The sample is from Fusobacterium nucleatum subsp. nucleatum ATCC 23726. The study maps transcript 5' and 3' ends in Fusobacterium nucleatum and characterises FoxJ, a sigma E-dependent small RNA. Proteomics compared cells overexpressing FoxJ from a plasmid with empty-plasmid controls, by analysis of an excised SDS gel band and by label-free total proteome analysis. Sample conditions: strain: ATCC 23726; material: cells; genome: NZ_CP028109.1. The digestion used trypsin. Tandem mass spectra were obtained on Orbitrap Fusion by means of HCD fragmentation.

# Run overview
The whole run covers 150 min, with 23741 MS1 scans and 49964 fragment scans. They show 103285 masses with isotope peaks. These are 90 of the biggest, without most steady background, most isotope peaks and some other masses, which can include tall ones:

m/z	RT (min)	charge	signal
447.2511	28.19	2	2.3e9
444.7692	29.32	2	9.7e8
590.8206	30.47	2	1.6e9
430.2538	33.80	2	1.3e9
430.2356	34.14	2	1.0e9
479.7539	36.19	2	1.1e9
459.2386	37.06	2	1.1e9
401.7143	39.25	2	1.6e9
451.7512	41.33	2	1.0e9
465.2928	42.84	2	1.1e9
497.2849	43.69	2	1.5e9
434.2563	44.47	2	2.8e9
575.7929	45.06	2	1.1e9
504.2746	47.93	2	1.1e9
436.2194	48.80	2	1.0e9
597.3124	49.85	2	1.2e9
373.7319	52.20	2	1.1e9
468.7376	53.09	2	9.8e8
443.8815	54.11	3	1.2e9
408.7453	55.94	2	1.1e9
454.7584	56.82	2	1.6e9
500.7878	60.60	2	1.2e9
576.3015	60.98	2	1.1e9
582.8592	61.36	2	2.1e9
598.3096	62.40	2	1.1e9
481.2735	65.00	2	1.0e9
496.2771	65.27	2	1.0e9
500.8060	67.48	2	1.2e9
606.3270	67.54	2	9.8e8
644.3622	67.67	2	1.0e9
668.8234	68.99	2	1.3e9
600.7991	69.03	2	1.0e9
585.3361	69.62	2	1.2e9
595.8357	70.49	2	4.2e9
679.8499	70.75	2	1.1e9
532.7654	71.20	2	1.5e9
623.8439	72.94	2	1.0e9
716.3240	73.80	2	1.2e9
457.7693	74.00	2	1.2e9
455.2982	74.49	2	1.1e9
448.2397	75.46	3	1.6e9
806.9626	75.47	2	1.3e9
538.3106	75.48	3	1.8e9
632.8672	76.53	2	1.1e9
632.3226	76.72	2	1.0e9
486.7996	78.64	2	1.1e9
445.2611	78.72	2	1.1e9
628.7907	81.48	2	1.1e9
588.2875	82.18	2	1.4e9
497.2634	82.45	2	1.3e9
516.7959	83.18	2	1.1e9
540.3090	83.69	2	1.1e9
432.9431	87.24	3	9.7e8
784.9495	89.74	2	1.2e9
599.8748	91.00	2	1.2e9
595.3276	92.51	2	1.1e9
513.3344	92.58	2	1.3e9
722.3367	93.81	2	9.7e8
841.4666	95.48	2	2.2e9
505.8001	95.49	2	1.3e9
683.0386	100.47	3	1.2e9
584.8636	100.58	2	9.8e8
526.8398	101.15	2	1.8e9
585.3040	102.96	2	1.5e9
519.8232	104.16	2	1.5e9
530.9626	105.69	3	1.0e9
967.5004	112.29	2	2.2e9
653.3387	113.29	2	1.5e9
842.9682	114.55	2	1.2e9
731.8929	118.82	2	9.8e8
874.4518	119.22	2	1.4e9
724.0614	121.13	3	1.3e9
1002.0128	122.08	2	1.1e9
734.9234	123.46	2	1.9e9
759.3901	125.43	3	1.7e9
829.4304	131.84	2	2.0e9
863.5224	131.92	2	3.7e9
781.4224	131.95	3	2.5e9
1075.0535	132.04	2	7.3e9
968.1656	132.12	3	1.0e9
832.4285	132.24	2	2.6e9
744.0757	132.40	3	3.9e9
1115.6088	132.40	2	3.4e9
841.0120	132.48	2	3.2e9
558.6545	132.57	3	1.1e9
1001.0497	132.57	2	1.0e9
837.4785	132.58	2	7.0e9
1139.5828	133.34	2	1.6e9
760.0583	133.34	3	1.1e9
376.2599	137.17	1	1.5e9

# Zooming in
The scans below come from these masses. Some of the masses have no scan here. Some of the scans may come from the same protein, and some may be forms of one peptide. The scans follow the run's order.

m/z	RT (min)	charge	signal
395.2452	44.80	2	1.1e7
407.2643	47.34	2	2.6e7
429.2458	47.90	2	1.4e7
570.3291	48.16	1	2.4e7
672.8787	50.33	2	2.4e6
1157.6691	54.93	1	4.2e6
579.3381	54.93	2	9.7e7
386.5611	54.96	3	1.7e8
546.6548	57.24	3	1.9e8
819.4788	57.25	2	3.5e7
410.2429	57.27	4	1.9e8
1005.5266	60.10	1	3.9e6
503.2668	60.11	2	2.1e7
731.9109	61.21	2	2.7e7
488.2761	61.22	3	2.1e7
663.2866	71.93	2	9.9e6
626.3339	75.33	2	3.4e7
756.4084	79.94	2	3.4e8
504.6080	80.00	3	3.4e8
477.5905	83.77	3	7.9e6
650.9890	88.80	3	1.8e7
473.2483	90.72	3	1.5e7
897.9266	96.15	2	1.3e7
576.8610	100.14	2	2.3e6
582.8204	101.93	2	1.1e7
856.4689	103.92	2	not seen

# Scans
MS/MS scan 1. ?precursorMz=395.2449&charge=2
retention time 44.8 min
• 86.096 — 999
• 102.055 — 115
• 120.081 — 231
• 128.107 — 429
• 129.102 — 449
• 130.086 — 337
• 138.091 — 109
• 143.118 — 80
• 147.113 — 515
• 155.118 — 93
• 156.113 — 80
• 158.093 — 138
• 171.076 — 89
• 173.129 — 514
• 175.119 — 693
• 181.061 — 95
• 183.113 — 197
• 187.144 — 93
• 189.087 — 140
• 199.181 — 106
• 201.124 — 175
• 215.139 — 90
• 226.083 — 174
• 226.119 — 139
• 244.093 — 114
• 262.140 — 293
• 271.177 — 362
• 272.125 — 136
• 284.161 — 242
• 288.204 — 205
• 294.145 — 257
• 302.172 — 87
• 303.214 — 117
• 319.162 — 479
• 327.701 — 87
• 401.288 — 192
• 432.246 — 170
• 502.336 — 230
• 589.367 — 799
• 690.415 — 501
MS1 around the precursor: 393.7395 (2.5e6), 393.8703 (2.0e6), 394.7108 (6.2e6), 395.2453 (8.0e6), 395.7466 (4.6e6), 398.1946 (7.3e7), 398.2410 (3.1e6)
Marked peaks:
| m/z | ion |
|---|---|
| 175.119 | y1 +R |
| 288.204 | y2 +L |
| 401.288 | y3 +I |
| 502.336 | y4 +T |
| 589.367 | y5 +S |
| 690.415 | y6 +T |
| 201.124 | b2 +VT |
| 158.093 | y1-NH3 |
| 271.177 | y2-NH3 |
| 183.113 | b2-H2O |
| 173.129 | a2 |
| 171.076 | internal TS-H2O |
| 187.144 | internal TI-CO |
| 189.087 | internal TS |
| 215.139 | internal TI |
| 284.161 | internal STI-H2O |
| 302.172 | internal STI |
| 86.096 | imm(L/I) |
Ranking:
1. VTSTILR [0.99]
Protein: ATPase, AAA family (spoVK, D5RFJ7)

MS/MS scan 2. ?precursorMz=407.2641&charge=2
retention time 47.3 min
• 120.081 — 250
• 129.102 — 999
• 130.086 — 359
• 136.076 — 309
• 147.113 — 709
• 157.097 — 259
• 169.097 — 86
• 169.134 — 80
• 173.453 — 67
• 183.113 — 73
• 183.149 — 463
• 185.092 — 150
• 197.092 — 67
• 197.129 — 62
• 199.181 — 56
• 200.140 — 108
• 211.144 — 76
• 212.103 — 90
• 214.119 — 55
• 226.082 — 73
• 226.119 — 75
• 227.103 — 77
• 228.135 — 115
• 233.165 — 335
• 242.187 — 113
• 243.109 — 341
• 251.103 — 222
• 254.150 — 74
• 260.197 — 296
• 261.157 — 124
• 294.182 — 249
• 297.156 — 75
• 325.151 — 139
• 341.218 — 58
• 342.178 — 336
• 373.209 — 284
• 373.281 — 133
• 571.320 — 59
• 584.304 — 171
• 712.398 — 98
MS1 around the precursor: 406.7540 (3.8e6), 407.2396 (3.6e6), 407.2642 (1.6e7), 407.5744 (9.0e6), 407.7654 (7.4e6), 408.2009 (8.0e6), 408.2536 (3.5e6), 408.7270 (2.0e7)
Marked peaks:
| m/z | ion |
|---|---|
| 147.113 | y1 +K |
| 260.197 | y2 +L |
| 373.281 | y3 +I |
| 214.119 | b2 +VN |
| 342.178 | b3 +Q |
| 129.102 | y1-H2O |
| 130.086 | y1-NH3 |
| 242.187 | y2-H2O |
| 197.092 | b2-NH3 |
| 325.151 | b3-NH3 |
| 341.218 | internal QVI |
Ranking:
1. VNQVILK [0.95]
Protein: Cobalt chelatase (CbiK) (cbiK, D5REW9)

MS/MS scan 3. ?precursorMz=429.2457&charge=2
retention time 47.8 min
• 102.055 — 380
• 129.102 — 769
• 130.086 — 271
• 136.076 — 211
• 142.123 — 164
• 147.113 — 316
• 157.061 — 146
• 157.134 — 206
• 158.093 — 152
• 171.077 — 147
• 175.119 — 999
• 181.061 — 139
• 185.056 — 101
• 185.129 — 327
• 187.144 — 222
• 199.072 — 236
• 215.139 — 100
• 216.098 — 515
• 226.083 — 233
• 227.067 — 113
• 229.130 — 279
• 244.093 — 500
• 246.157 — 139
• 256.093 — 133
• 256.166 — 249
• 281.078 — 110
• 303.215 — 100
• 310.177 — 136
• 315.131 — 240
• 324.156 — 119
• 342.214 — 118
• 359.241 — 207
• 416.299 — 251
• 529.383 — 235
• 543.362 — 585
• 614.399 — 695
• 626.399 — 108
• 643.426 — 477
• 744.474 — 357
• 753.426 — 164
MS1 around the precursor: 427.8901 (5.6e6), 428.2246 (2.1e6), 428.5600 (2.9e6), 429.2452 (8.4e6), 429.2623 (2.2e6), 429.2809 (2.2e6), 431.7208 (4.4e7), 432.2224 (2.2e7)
Marked peaks:
| m/z | ion |
|---|---|
| 175.119 | y1 +R |
| 246.157 | y2 +A |
| 359.241 | y3 +I |
| 543.362 | y5 +IA |
| 614.399 | y6 +A |
| 244.093 | b2 +NE |
| 315.131 | b3 +A |
| 158.093 | y1-NH3 |
| 229.130 | y2-NH3 |
| 342.214 | y3-NH3 |
| 226.083 | b2-H2O |
| 227.067 | b2-NH3 |
| 216.098 | a2 |
| 157.134 | internal AI-CO |
| 185.129 | internal AI |
| 256.166 | internal AIA |
| 102.055 | imm(E) |
Ranking:
1. NEAIAIAR [0.99]
Protein: ATPase, AAA family (spoVK, D5RFJ7)

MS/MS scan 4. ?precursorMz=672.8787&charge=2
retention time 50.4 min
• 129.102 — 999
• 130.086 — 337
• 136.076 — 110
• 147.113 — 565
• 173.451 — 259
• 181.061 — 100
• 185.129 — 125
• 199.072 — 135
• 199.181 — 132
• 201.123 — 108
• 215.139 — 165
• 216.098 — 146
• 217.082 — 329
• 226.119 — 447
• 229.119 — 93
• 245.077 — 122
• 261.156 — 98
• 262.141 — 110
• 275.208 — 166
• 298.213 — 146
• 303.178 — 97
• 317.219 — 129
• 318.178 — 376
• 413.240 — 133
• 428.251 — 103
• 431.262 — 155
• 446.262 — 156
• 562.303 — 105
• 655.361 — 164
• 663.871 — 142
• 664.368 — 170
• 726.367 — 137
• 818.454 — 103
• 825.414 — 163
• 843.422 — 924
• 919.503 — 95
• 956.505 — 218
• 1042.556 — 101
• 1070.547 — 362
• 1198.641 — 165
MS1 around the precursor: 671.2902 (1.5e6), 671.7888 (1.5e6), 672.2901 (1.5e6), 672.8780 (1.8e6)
Marked peaks:
| m/z | ion |
|---|---|
| 147.113 | y1 +K |
| 275.208 | y2 +K |
| 843.422 | b7 |
| 956.505 | b8 +L |
| 1070.547 | b9 +N |
| 1198.641 | b10 +K |
| 129.102 | y1-H2O |
| 130.086 | y1-NH3 |
| 825.414 | b7-H2O |
| 215.139 | a2 |
| 1042.556 | a9 |
| 663.871 | precursor-H2O 2+ |
| 664.368 | precursor-NH3 2+ |
Ranking:
1. ELDRLTDLNKK [0.90]
Protein: ATPase, AAA family (spoVK, D5RFJ7)

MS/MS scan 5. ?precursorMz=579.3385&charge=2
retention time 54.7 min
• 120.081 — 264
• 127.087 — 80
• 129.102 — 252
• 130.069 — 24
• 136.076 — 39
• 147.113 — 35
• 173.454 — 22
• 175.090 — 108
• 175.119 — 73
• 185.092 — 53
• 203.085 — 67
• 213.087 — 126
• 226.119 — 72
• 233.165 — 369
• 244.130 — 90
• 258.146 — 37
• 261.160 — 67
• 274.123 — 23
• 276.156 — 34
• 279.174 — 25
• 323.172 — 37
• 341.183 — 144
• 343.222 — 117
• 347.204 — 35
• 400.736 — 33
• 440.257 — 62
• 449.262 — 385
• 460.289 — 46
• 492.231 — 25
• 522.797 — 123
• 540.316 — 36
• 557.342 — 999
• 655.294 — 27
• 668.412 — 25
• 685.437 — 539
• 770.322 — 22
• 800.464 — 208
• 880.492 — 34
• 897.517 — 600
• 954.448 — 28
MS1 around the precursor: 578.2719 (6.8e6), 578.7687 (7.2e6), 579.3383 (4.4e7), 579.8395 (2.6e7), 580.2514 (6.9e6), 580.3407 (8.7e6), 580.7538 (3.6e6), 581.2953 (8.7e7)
Marked peaks:
| m/z | ion |
|---|---|
| 175.119 | y1 +R |
| 347.204 | y3 +TA |
| 460.289 | y4 +I |
| 557.342 | y5 +P |
| 279.174 | y5 2+ |
| 685.437 | y6 +K |
| 343.222 | y6 2+ |
| 800.464 | y7 +D |
| 400.736 | y7 2+ |
| 897.517 | y8 +P |
| 449.262 | y8 2+ |
| 522.797 | y9 2+ +F |
| 261.160 | b2 +IF |
| 540.316 | y5-NH3 |
| 668.412 | y6-NH3 |
| 880.492 | y8-NH3 |
| 440.257 | y8-H2O 2+ |
| 341.183 | b6-NH3 2+ |
| 233.165 | a2 |
| 185.092 | internal PD-CO |
| 213.087 | internal PD |
| 244.130 | internal DK |
| 120.081 | imm(F) |
Ranking:
1. IFPDKPITAR [0.99]
Protein: Large ribosomal subunit protein uL16 (rplP, Q8RIG2)

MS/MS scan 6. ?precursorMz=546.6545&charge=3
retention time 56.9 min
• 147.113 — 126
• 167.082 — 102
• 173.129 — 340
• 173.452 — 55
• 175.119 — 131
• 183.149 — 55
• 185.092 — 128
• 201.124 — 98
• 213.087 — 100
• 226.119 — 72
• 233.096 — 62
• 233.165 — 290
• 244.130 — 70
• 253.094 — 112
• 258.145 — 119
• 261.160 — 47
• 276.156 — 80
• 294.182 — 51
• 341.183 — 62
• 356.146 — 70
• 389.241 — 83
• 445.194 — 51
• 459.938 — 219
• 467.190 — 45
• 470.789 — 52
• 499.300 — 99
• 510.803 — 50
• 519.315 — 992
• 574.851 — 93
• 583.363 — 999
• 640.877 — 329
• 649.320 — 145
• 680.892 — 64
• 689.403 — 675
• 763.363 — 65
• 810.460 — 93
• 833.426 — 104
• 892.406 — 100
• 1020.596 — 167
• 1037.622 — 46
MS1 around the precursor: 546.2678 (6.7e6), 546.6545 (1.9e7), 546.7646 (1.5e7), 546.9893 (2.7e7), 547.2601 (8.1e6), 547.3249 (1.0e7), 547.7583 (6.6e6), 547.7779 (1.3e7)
Relative to scan 5, the neutral mass is about 480.28 Da heavier. Shared peaks include that scan's b2 and y1. Moved by the same mass, divided by the ion's charge: scan 5's y5 to 1037.622 (y10 here), y5 2+ to 519.315 (y10 2+ here), y6 2+ to 583.363 (y11 2+ here), y7 2+ to 640.877 (y12 2+ here), y8 2+ to 689.403 (y13 2+ here).
Marked peaks:
| m/z | ion |
|---|---|
| 175.119 | y1 +R |
| 499.300 | y5 |
| 470.789 | y9 2+ |
| 1037.622 | y10 +P |
| 519.315 | y10 2+ |
| 583.363 | y11 2+ +K |
| 640.877 | y12 2+ +D |
| 689.403 | y13 2+ +P |
| 459.938 | y13 3+ |
| 261.160 | b2 +IF |
| 810.460 | y8-NH3 |
| 1020.596 | y10-NH3 |
| 510.803 | y10-NH3 2+ |
| 574.851 | y11-NH3 2+ |
| 680.892 | y13-NH3 2+ |
| 341.183 | b6-NH3 2+ |
| 233.165 | a2 |
| 185.092 | internal PD-CO |
| 213.087 | internal PD |
| 226.119 | internal PAG |
| 244.130 | internal DK |
Ranking:
1. IFPDKPITARPAGVR [0.99]
Protein: Large ribosomal subunit protein uL16 (rplP, Q8RIG2)

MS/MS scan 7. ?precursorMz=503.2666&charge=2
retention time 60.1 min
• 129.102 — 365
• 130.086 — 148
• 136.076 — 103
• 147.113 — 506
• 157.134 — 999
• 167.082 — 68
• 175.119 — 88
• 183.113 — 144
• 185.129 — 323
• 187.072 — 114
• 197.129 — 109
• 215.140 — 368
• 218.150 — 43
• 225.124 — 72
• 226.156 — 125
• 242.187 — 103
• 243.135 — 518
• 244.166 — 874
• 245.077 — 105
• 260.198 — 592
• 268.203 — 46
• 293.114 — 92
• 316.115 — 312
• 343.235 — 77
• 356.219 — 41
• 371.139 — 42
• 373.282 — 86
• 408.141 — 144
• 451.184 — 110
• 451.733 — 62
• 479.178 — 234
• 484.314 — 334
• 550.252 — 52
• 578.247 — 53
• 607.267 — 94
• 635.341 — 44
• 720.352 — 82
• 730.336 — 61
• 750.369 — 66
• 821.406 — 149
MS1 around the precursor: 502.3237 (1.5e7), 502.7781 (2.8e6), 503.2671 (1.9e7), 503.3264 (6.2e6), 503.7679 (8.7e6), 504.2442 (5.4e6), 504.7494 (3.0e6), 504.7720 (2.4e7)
Marked peaks:
| m/z | ion |
|---|---|
| 147.113 | y1 +K |
| 244.166 | y2 +P |
| 343.235 | y3 +V |
| 635.341 | y5 +EY |
| 750.369 | y6 +D |
| 821.406 | y7 +A |
| 185.129 | b2 +AL |
| 129.102 | y1-H2O |
| 130.086 | y1-NH3 |
| 226.156 | y2-H2O |
| 157.134 | a2 |
| 187.072 | internal AD |
| 197.129 | internal VP |
| 245.077 | internal DE |
| 293.114 | internal EY |
| 316.115 | internal ADE |
| 408.141 | internal DEY |
| 479.178 | internal ADEY |
| 136.076 | imm(Y) |
Ranking:
1. ALADEYVPK [0.99]
Protein: Cobalt chelatase (CbiK) (cbiK, D5REW9)

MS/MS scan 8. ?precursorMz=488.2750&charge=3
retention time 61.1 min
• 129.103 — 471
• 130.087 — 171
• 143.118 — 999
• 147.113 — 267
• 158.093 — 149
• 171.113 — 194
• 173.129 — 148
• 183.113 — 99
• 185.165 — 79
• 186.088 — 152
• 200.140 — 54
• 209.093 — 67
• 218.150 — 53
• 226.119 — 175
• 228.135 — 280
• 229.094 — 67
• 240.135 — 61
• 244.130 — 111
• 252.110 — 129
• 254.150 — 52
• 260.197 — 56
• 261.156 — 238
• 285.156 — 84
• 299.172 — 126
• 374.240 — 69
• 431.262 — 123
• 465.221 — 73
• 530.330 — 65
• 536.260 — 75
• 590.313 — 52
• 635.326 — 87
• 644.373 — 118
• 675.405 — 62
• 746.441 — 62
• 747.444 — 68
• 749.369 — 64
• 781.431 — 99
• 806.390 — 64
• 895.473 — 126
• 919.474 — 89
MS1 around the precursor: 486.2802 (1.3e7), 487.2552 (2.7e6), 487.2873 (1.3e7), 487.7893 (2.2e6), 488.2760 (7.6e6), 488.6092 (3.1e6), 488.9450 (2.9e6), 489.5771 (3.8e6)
Marked peaks:
| m/z | ion |
|---|---|
| 147.113 | y1 +K |
| 261.156 | y2 +N |
| 374.240 | y3 +I |
| 431.262 | y4 +G |
| 530.330 | y5 +V |
| 644.373 | y6 +N |
| 781.431 | y7 +H |
| 895.473 | y8 +N |
| 590.313 | y11 2+ +NAV |
| 171.113 | b2 +GI |
| 129.103 | y1-H2O |
| 130.087 | y1-NH3 |
| 244.130 | y2-NH3 |
| 143.118 | a2 |
| 158.093 | internal NA-CO |
| 186.088 | internal NA |
| 200.140 | internal IN-CO |
| 228.135 | internal IN |
| 252.110 | internal NH |
| 285.156 | internal NAV |
| 299.172 | internal INA |
| 465.221 | internal VNHN |
Ranking:
1. GIINAVNHNVGINK [0.99]
Protein: ATPase, AAA family (spoVK, D5RFJ7)

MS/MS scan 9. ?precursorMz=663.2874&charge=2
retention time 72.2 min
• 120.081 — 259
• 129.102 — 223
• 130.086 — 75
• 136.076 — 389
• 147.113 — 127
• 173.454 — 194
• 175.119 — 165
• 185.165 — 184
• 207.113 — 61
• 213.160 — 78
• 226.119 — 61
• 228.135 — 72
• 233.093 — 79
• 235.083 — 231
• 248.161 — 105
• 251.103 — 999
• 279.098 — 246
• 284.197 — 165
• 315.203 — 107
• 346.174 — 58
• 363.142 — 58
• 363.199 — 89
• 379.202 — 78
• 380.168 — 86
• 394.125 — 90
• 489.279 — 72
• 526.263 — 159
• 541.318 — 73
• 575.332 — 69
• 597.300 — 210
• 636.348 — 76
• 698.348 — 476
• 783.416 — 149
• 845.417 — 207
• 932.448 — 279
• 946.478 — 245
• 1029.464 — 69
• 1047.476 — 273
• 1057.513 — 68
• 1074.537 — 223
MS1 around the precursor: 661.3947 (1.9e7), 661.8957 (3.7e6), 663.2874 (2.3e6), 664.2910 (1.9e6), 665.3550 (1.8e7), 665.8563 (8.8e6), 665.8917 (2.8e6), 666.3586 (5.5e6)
Marked peaks:
| m/z | ion |
|---|---|
| 175.119 | y1 +R |
| 363.199 | y3 +TS |
| 526.263 | y4 +Y |
| 597.300 | y5 +A |
| 698.348 | y6 +T |
| 845.417 | y7 +F |
| 932.448 | y8 +S |
| 1047.476 | y9 +D |
| 279.098 | b2 +DY |
| 394.125 | b3 +D |
| 346.174 | y3-NH3 |
| 1029.464 | y9-H2O |
| 251.103 | a2 |
| 120.081 | imm(F) |
| 136.076 | imm(Y) |
Ranking:
1. DYDSFTAYTSR [0.99]
Protein: Cobalt chelatase (CbiK) (cbiK, D5REW9)

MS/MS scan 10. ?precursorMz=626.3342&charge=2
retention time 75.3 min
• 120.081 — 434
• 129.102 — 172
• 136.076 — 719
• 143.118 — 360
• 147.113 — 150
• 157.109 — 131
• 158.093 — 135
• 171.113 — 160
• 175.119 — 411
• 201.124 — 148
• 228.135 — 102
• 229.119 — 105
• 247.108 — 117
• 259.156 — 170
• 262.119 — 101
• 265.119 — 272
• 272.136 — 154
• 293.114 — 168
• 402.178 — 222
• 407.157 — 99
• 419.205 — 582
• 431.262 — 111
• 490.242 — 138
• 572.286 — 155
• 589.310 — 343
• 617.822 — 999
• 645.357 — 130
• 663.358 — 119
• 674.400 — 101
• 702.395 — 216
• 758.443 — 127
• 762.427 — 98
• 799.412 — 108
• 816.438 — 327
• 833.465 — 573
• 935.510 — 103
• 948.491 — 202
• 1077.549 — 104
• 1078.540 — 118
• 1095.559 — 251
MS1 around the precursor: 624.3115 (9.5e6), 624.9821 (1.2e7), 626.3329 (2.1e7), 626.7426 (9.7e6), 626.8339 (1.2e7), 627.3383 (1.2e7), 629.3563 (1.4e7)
Marked peaks:
| m/z | ion |
|---|---|
| 175.119 | y1 +R |
| 663.358 | y5 |
| 762.427 | y6 +V |
| 833.465 | y7 +A |
| 948.491 | y8 +D |
| 1095.559 | y9 +F |
| 419.205 | b3 +RFD |
| 490.242 | b4 +A |
| 589.310 | b5 +V |
| 702.395 | b6 +I |
| 816.438 | b7 +N |
| 1077.549 | b9 +FN |
| 157.109 | y1-H2O |
| 158.093 | y1-NH3 |
| 272.136 | y2-NH3 |
| 1078.540 | y9-NH3 |
| 402.178 | b3-NH3 |
| 572.286 | b5-NH3 |
| 799.412 | b7-NH3 |
| 674.400 | a6 |
| 617.822 | precursor-NH3 2+ |
| 143.118 | internal AV-CO |
| 171.113 | internal AV |
| 228.135 | internal IN |
| 262.119 | internal NF |
| 120.081 | imm(F) |
Ranking:
1. RFDAVINFNR [0.99]
Protein: ATPase, AAA family (spoVK, D5RFJ7)

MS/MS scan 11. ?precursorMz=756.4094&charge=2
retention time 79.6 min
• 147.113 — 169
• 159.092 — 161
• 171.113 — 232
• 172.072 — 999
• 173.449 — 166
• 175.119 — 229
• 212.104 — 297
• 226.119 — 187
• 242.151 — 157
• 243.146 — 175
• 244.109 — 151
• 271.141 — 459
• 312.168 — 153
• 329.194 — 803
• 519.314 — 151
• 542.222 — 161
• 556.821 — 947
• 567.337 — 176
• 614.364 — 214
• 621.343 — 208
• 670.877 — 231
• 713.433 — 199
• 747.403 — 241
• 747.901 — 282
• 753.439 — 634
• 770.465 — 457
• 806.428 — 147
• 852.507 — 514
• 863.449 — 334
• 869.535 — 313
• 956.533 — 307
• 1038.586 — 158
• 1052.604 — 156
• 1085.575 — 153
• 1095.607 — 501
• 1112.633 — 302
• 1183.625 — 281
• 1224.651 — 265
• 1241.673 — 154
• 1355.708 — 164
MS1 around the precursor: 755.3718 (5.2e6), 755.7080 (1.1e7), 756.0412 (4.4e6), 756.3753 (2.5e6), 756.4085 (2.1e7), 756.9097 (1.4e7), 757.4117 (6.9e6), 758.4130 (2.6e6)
Marked peaks:
| m/z | ion |
|---|---|
| 175.119 | y1 +R |
| 329.194 | y3 +PG |
| 770.465 | y7 |
| 869.535 | y8 +V |
| 1112.633 | y10 +GW |
| 556.821 | y10 2+ |
| 1241.673 | y11 +E |
| 621.343 | y11 2+ |
| 670.877 | y12 2+ +V |
| 172.072 | b2 +GN |
| 271.141 | b3 +V |
| 1183.625 | b11 |
| 312.168 | y3-NH3 |
| 567.337 | y5-NH3 |
| 753.439 | y7-NH3 |
| 852.507 | y8-NH3 |
| 1038.586 | y9-NH3 |
| 1095.607 | y10-NH3 |
| 1224.651 | y11-NH3 |
| 243.146 | a3 |
| 747.403 | precursor-H2O 2+ |
| 747.901 | precursor-NH3 2+ |
| 244.109 | internal GW |
| 159.092 | imm(W) |
Ranking:
1. GNVEGWVSVVRPGR [0.99]
Protein: Large ribosomal subunit protein uL16 (rplP, Q8RIG2)
Likely also present: LGAFGLTEPNAGSDAGGTETTAVK (3+, m/z 755.37): y1 147.113, b2 171.113, b3 242.151, y5 519.314, y8 806.428, y9 863.449

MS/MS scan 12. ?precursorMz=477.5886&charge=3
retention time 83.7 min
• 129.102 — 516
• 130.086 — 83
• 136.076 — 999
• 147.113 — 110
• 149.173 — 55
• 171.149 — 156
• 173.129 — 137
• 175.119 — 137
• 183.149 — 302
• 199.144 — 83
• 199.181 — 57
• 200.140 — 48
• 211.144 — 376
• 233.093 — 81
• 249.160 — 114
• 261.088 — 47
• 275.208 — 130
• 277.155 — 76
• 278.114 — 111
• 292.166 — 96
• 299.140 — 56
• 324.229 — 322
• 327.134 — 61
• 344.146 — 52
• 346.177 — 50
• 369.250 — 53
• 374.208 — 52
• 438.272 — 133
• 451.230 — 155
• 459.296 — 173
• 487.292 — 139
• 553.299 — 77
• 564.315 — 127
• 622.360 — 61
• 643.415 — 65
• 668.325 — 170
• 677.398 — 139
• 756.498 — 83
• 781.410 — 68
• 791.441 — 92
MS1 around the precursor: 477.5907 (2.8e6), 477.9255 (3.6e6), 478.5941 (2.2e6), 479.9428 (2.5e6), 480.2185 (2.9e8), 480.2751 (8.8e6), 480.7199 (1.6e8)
Marked peaks:
| m/z | ion |
|---|---|
| 147.113 | y1 +K |
| 275.208 | y2 +K |
| 438.272 | y3 +Y |
| 553.299 | y4 +D |
| 277.155 | y4 2+ |
| 668.325 | y5 +D |
| 781.410 | y6 +I |
| 211.144 | b2 +PL |
| 324.229 | b3 +L |
| 487.292 | b4 +Y |
| 129.102 | y1-H2O |
| 130.086 | y1-NH3 |
| 183.149 | a2 |
| 459.296 | a4 |
| 292.166 | internal YK |
| 299.140 | internal YY-CO |
| 327.134 | internal YY |
| 344.146 | internal IDD |
| 136.076 | imm(Y) |
Ranking:
1. PLLYYIDDYKK [0.99]
Protein: Cobalt chelatase (CbiK) (cbiK, D5REW9)

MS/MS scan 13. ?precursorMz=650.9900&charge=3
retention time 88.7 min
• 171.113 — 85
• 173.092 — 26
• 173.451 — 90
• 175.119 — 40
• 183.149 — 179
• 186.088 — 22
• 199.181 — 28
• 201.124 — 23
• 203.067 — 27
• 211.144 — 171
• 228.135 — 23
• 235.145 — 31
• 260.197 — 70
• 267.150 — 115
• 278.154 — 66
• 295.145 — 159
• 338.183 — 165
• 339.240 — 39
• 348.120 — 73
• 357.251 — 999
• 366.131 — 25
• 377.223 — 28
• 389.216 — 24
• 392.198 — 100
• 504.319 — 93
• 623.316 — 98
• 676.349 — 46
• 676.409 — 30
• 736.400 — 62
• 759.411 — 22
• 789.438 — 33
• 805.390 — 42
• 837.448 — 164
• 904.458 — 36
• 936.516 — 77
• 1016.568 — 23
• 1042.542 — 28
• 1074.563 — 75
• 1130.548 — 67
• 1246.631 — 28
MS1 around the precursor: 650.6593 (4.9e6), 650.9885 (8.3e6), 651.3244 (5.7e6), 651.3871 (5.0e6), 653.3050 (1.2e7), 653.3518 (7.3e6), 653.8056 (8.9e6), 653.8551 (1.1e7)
Marked peaks:
| m/z | ion |
|---|---|
| 175.119 | y1 +R |
| 1130.548 | y9 |
Ranking:
1. TSLAFSDVGSEYDYLKR [0.60]
2. anything else [0.40]
Protein: ATPase, AAA family (spoVK, D5RFJ7), if the peptide is right

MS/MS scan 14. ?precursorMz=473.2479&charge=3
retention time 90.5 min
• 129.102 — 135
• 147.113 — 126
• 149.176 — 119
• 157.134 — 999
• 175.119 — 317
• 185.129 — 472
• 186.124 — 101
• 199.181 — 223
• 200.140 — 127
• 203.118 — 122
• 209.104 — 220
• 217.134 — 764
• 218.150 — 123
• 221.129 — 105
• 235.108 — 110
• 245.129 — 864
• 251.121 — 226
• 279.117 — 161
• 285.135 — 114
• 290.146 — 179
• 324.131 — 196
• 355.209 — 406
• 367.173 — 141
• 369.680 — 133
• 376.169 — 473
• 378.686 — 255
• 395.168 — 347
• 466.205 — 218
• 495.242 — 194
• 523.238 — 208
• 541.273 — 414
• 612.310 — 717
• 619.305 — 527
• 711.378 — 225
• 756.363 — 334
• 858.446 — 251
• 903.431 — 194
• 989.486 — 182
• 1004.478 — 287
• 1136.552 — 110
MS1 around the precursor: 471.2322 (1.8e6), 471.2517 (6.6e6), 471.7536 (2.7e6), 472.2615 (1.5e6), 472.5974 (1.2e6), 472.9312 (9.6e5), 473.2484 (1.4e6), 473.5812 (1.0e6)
Marked peaks:
| m/z | ion |
|---|---|
| 147.113 | y1 +K |
| 218.150 | y2 +A |
| 355.209 | y3 +H |
| 541.273 | y5 +GE |
| 612.310 | y6 +A |
| 711.378 | y7 +V |
| 858.446 | y8 +F |
| 989.486 | y9 +M |
| 495.242 | y9 2+ |
| 1136.552 | y10 +F |
| 185.129 | b2 +LA |
| 129.102 | y1-H2O |
| 200.140 | y2-H2O |
| 157.134 | a2 |
| 324.131 | internal GEH |
| 376.169 | internal PFM |
| 395.168 | internal AGEH |
| 523.238 | internal PFMF |
Ranking:
1. LAPFMFVAGEHAK [0.99]
Protein: Cobalt chelatase (CbiK) (cbiK, D5REW9)
Likely also present: LAIITFHSLEDR (3+, m/z 472.26): y1 175.119, y2 290.146, y5 619.305, y6 756.363, y7 903.431, y8 1004.478

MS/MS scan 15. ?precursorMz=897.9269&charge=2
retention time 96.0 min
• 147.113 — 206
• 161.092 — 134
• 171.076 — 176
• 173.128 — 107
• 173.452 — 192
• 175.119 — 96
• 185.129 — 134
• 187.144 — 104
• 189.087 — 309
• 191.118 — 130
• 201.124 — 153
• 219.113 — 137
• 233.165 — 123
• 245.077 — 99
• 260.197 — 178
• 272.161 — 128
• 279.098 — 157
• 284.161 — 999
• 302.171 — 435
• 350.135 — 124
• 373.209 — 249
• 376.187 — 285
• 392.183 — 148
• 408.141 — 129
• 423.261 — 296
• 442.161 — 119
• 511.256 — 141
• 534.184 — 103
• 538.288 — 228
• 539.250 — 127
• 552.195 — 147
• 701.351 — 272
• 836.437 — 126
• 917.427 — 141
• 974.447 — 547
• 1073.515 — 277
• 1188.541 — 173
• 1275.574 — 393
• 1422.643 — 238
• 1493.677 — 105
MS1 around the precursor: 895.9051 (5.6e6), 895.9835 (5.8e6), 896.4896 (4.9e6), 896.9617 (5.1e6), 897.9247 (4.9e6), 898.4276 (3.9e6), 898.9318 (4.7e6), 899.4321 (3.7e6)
Marked peaks:
| m/z | ion |
|---|---|
| 147.113 | y1 +K |
| 260.197 | y2 +L |
| 423.261 | y3 +Y |
| 538.288 | y4 +D |
| 701.351 | y5 +Y |
| 917.427 | y7 +SE |
| 974.447 | y8 +G |
| 1073.515 | y9 +V |
| 1188.541 | y10 +D |
| 1275.574 | y11 +S |
| 1422.643 | y12 +F |
| 1493.677 | y13 +A |
| 189.087 | b2 +TS |
| 302.171 | b3 +L |
| 373.209 | b4 +A |
| 171.076 | b2-H2O |
| 284.161 | b3-H2O |
| 161.092 | a2 |
| 173.128 | internal SL-CO |
| 185.129 | internal LA |
| 191.118 | internal AF-CO |
| 201.124 | internal SL |
| 219.113 | internal AF |
| 272.161 | internal SLA |
| 279.098 | internal YD |
| 350.135 | internal FSD |
| 392.183 | internal DYL |
| 408.141 | internal EYD |
| 442.161 | internal YDY |
Ranking:
1. TSLAFSDVGSEYDYLK [0.99]
Protein: ATPase, AAA family (spoVK, D5RFJ7)

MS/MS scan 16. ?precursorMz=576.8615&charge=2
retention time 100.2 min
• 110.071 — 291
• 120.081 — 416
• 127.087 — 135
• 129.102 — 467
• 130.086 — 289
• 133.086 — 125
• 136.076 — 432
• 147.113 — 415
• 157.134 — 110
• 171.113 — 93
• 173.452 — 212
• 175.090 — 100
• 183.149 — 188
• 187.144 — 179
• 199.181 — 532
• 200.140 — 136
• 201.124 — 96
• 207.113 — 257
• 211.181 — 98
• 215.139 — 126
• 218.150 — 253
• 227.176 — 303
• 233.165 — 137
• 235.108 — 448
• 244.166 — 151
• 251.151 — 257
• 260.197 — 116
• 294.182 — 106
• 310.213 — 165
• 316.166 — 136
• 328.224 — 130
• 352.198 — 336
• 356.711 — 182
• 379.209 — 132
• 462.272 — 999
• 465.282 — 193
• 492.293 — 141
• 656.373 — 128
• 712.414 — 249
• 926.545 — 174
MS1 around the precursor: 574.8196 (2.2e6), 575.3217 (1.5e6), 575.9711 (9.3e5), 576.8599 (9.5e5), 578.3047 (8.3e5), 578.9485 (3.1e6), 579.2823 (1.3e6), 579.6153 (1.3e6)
Marked peaks:
| m/z | ion |
|---|---|
| 147.113 | y1 +K |
| 218.150 | y2 +A |
| 462.272 | y4 +PF |
| 712.414 | y6 +HL |
| 356.711 | y6 2+ |
| 926.545 | y8 +TI |
| 227.176 | b2 +IL |
| 328.224 | b3 +T |
| 129.102 | y1-H2O |
| 130.086 | y1-NH3 |
| 200.140 | y2-H2O |
| 201.124 | y2-NH3 |
| 310.213 | b3-H2O |
| 199.181 | a2 |
| 187.144 | internal LT-CO |
| 215.139 | internal LT |
| 251.151 | internal IH |
| 316.166 | internal PFA |
| 352.198 | internal TIH |
| 465.282 | internal LTIH |
| 110.071 | imm(H) |
| 120.081 | imm(F) |
Ranking:
1. ILTIHLPFAK [0.99]
Protein: arsenite-transporting ATPase (arsA, D5REL5)

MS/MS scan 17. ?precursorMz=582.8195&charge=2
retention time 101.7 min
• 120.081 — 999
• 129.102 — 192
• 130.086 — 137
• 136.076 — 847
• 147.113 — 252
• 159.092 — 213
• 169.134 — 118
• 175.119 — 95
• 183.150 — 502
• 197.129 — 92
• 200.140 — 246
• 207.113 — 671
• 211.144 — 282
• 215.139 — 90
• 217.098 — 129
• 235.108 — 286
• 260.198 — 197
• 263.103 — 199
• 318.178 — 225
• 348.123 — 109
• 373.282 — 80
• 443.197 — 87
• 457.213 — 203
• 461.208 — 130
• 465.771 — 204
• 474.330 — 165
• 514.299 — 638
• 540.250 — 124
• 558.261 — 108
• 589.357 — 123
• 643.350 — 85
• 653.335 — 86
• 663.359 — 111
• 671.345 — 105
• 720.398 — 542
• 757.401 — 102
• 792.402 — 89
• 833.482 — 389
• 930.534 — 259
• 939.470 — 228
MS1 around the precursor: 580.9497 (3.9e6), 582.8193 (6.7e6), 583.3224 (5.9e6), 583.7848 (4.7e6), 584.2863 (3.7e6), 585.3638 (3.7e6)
Marked peaks:
| m/z | ion |
|---|---|
| 147.113 | y1 +K |
| 260.198 | y2 +L |
| 373.282 | y3 +L |
| 474.330 | y4 +T |
| 589.357 | y5 +D |
| 720.398 | y6 +M |
| 833.482 | y7 +L |
| 930.534 | y8 +P |
| 465.771 | y8 2+ |
| 235.108 | b2 +AY |
| 129.102 | y1-H2O |
| 130.086 | y1-NH3 |
| 217.098 | b2-H2O |
| 207.113 | a2 |
| 183.150 | internal PL-CO |
| 197.129 | internal TL-H2O |
| 211.144 | internal PL |
| 215.139 | internal TL |
| 348.123 | internal MDT |
| 457.213 | internal PLMD |
| 461.208 | internal LMDT |
| 558.261 | internal PLMDT |
| 671.345 | internal PLMDTL |
| 136.076 | imm(Y) |
Ranking:
1. AYPLMDTLLK [0.70]
2. AYPLMDTLIK [0.30]
Protein: Cobalt chelatase (CbiK) (cbiK, D5REW9)

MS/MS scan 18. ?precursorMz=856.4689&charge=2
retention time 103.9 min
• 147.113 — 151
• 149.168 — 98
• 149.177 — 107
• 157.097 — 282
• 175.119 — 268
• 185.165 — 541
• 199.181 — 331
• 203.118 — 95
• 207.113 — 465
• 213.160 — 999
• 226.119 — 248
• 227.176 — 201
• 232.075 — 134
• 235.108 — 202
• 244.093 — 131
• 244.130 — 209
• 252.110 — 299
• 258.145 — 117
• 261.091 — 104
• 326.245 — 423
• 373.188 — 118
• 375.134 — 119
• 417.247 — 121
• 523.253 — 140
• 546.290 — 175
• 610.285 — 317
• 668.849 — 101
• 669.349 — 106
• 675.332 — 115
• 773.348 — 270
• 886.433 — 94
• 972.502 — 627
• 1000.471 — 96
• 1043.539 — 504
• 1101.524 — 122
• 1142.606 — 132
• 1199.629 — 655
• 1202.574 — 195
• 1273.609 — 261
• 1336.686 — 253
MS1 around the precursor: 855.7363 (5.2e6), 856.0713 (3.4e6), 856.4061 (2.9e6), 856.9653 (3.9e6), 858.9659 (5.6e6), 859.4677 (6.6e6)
Marked peaks:
| m/z | ion |
|---|---|
| 147.113 | y1 +K |
| 523.253 | y4 +NFD |
| 610.285 | y5 +S |
| 773.348 | y6 +Y |
| 886.433 | y7 +L |
| 1000.471 | y8 +N |
| 1101.524 | y9 +T |
| 1202.574 | y10 +T |
| 1273.609 | y11 +A |
| 213.160 | b2 +IV |
| 326.245 | b3 +L |
| 244.130 | y2-H2O |
| 185.165 | a2 |
Ranking:
1. IVLIATTNLYSNFDK [0.99]
Protein: ATPase, AAA family (spoVK, D5RFJ7)
Likely also present: GVSFMENVC(cam)GFHGVAPTVEELER (3+, m/z 855.40): b2 157.097, y1 175.119, y3 417.247, y4 546.290, y5 675.332, y8 972.502, y9 1043.539, y10 1142.606, y11 1199.629, y12 1336.686

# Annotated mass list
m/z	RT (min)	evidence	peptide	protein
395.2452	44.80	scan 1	VTSTILR	spoVK
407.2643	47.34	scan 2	VNQVILK	cbiK
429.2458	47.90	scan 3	NEAIAIAR	spoVK
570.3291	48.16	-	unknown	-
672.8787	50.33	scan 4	ELDRLTDLNKK	spoVK
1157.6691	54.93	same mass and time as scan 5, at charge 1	IFPDKPITAR	rplP
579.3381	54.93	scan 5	IFPDKPITAR	rplP
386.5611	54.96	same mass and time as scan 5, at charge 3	IFPDKPITAR	rplP
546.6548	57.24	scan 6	IFPDKPITARPAGVR	rplP
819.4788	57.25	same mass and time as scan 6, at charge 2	IFPDKPITARPAGVR	rplP
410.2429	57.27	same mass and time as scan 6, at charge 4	IFPDKPITARPAGVR	rplP
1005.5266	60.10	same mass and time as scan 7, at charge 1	ALADEYVPK	cbiK
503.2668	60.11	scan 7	ALADEYVPK	cbiK
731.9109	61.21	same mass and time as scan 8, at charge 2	GIINAVNHNVGINK	spoVK
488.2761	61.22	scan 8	GIINAVNHNVGINK	spoVK
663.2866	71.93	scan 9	DYDSFTAYTSR	cbiK
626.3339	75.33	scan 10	RFDAVINFNR	spoVK
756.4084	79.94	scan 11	GNVEGWVSVVRPGR	rplP
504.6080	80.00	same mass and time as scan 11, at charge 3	GNVEGWVSVVRPGR	rplP
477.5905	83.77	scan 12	PLLYYIDDYKK	cbiK
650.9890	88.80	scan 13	TSLAFSDVGSEYDYLKR (uncertain)	spoVK, if the peptide is right
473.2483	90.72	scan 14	LAPFMFVAGEHAK	cbiK
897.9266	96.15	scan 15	TSLAFSDVGSEYDYLK	spoVK
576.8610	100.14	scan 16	ILTIHLPFAK	arsA
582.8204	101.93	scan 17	AYPLMDTLLK (I or L uncertain)	cbiK
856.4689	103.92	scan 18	IVLIATTNLYSNFDK	spoVK

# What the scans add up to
- Scans 1, 3, 4, 8, 10, 15 and 18: 7 peptides of ATPase, AAA family (spoVK, D5RFJ7). These scans cover residues 56-63, 122-135, 223-255, 260-269 and 322-337 of its 388 residues. Scan 13 may belong here too.
- Scans 2, 7, 9, 12, 14 and 17: 6 peptides of Cobalt chelatase (CbiK) (cbiK, D5REW9). These scans cover residues 46-56, 122-132, 136-144, 187-196, 208-220 and 238-244 of its 283 residues.
- Scans 5, 6 and 11: 3 peptides of Large ribosomal subunit protein uL16 (rplP, Q8RIG2). These scans cover residues 68-82 and 88-101 of its 143 residues.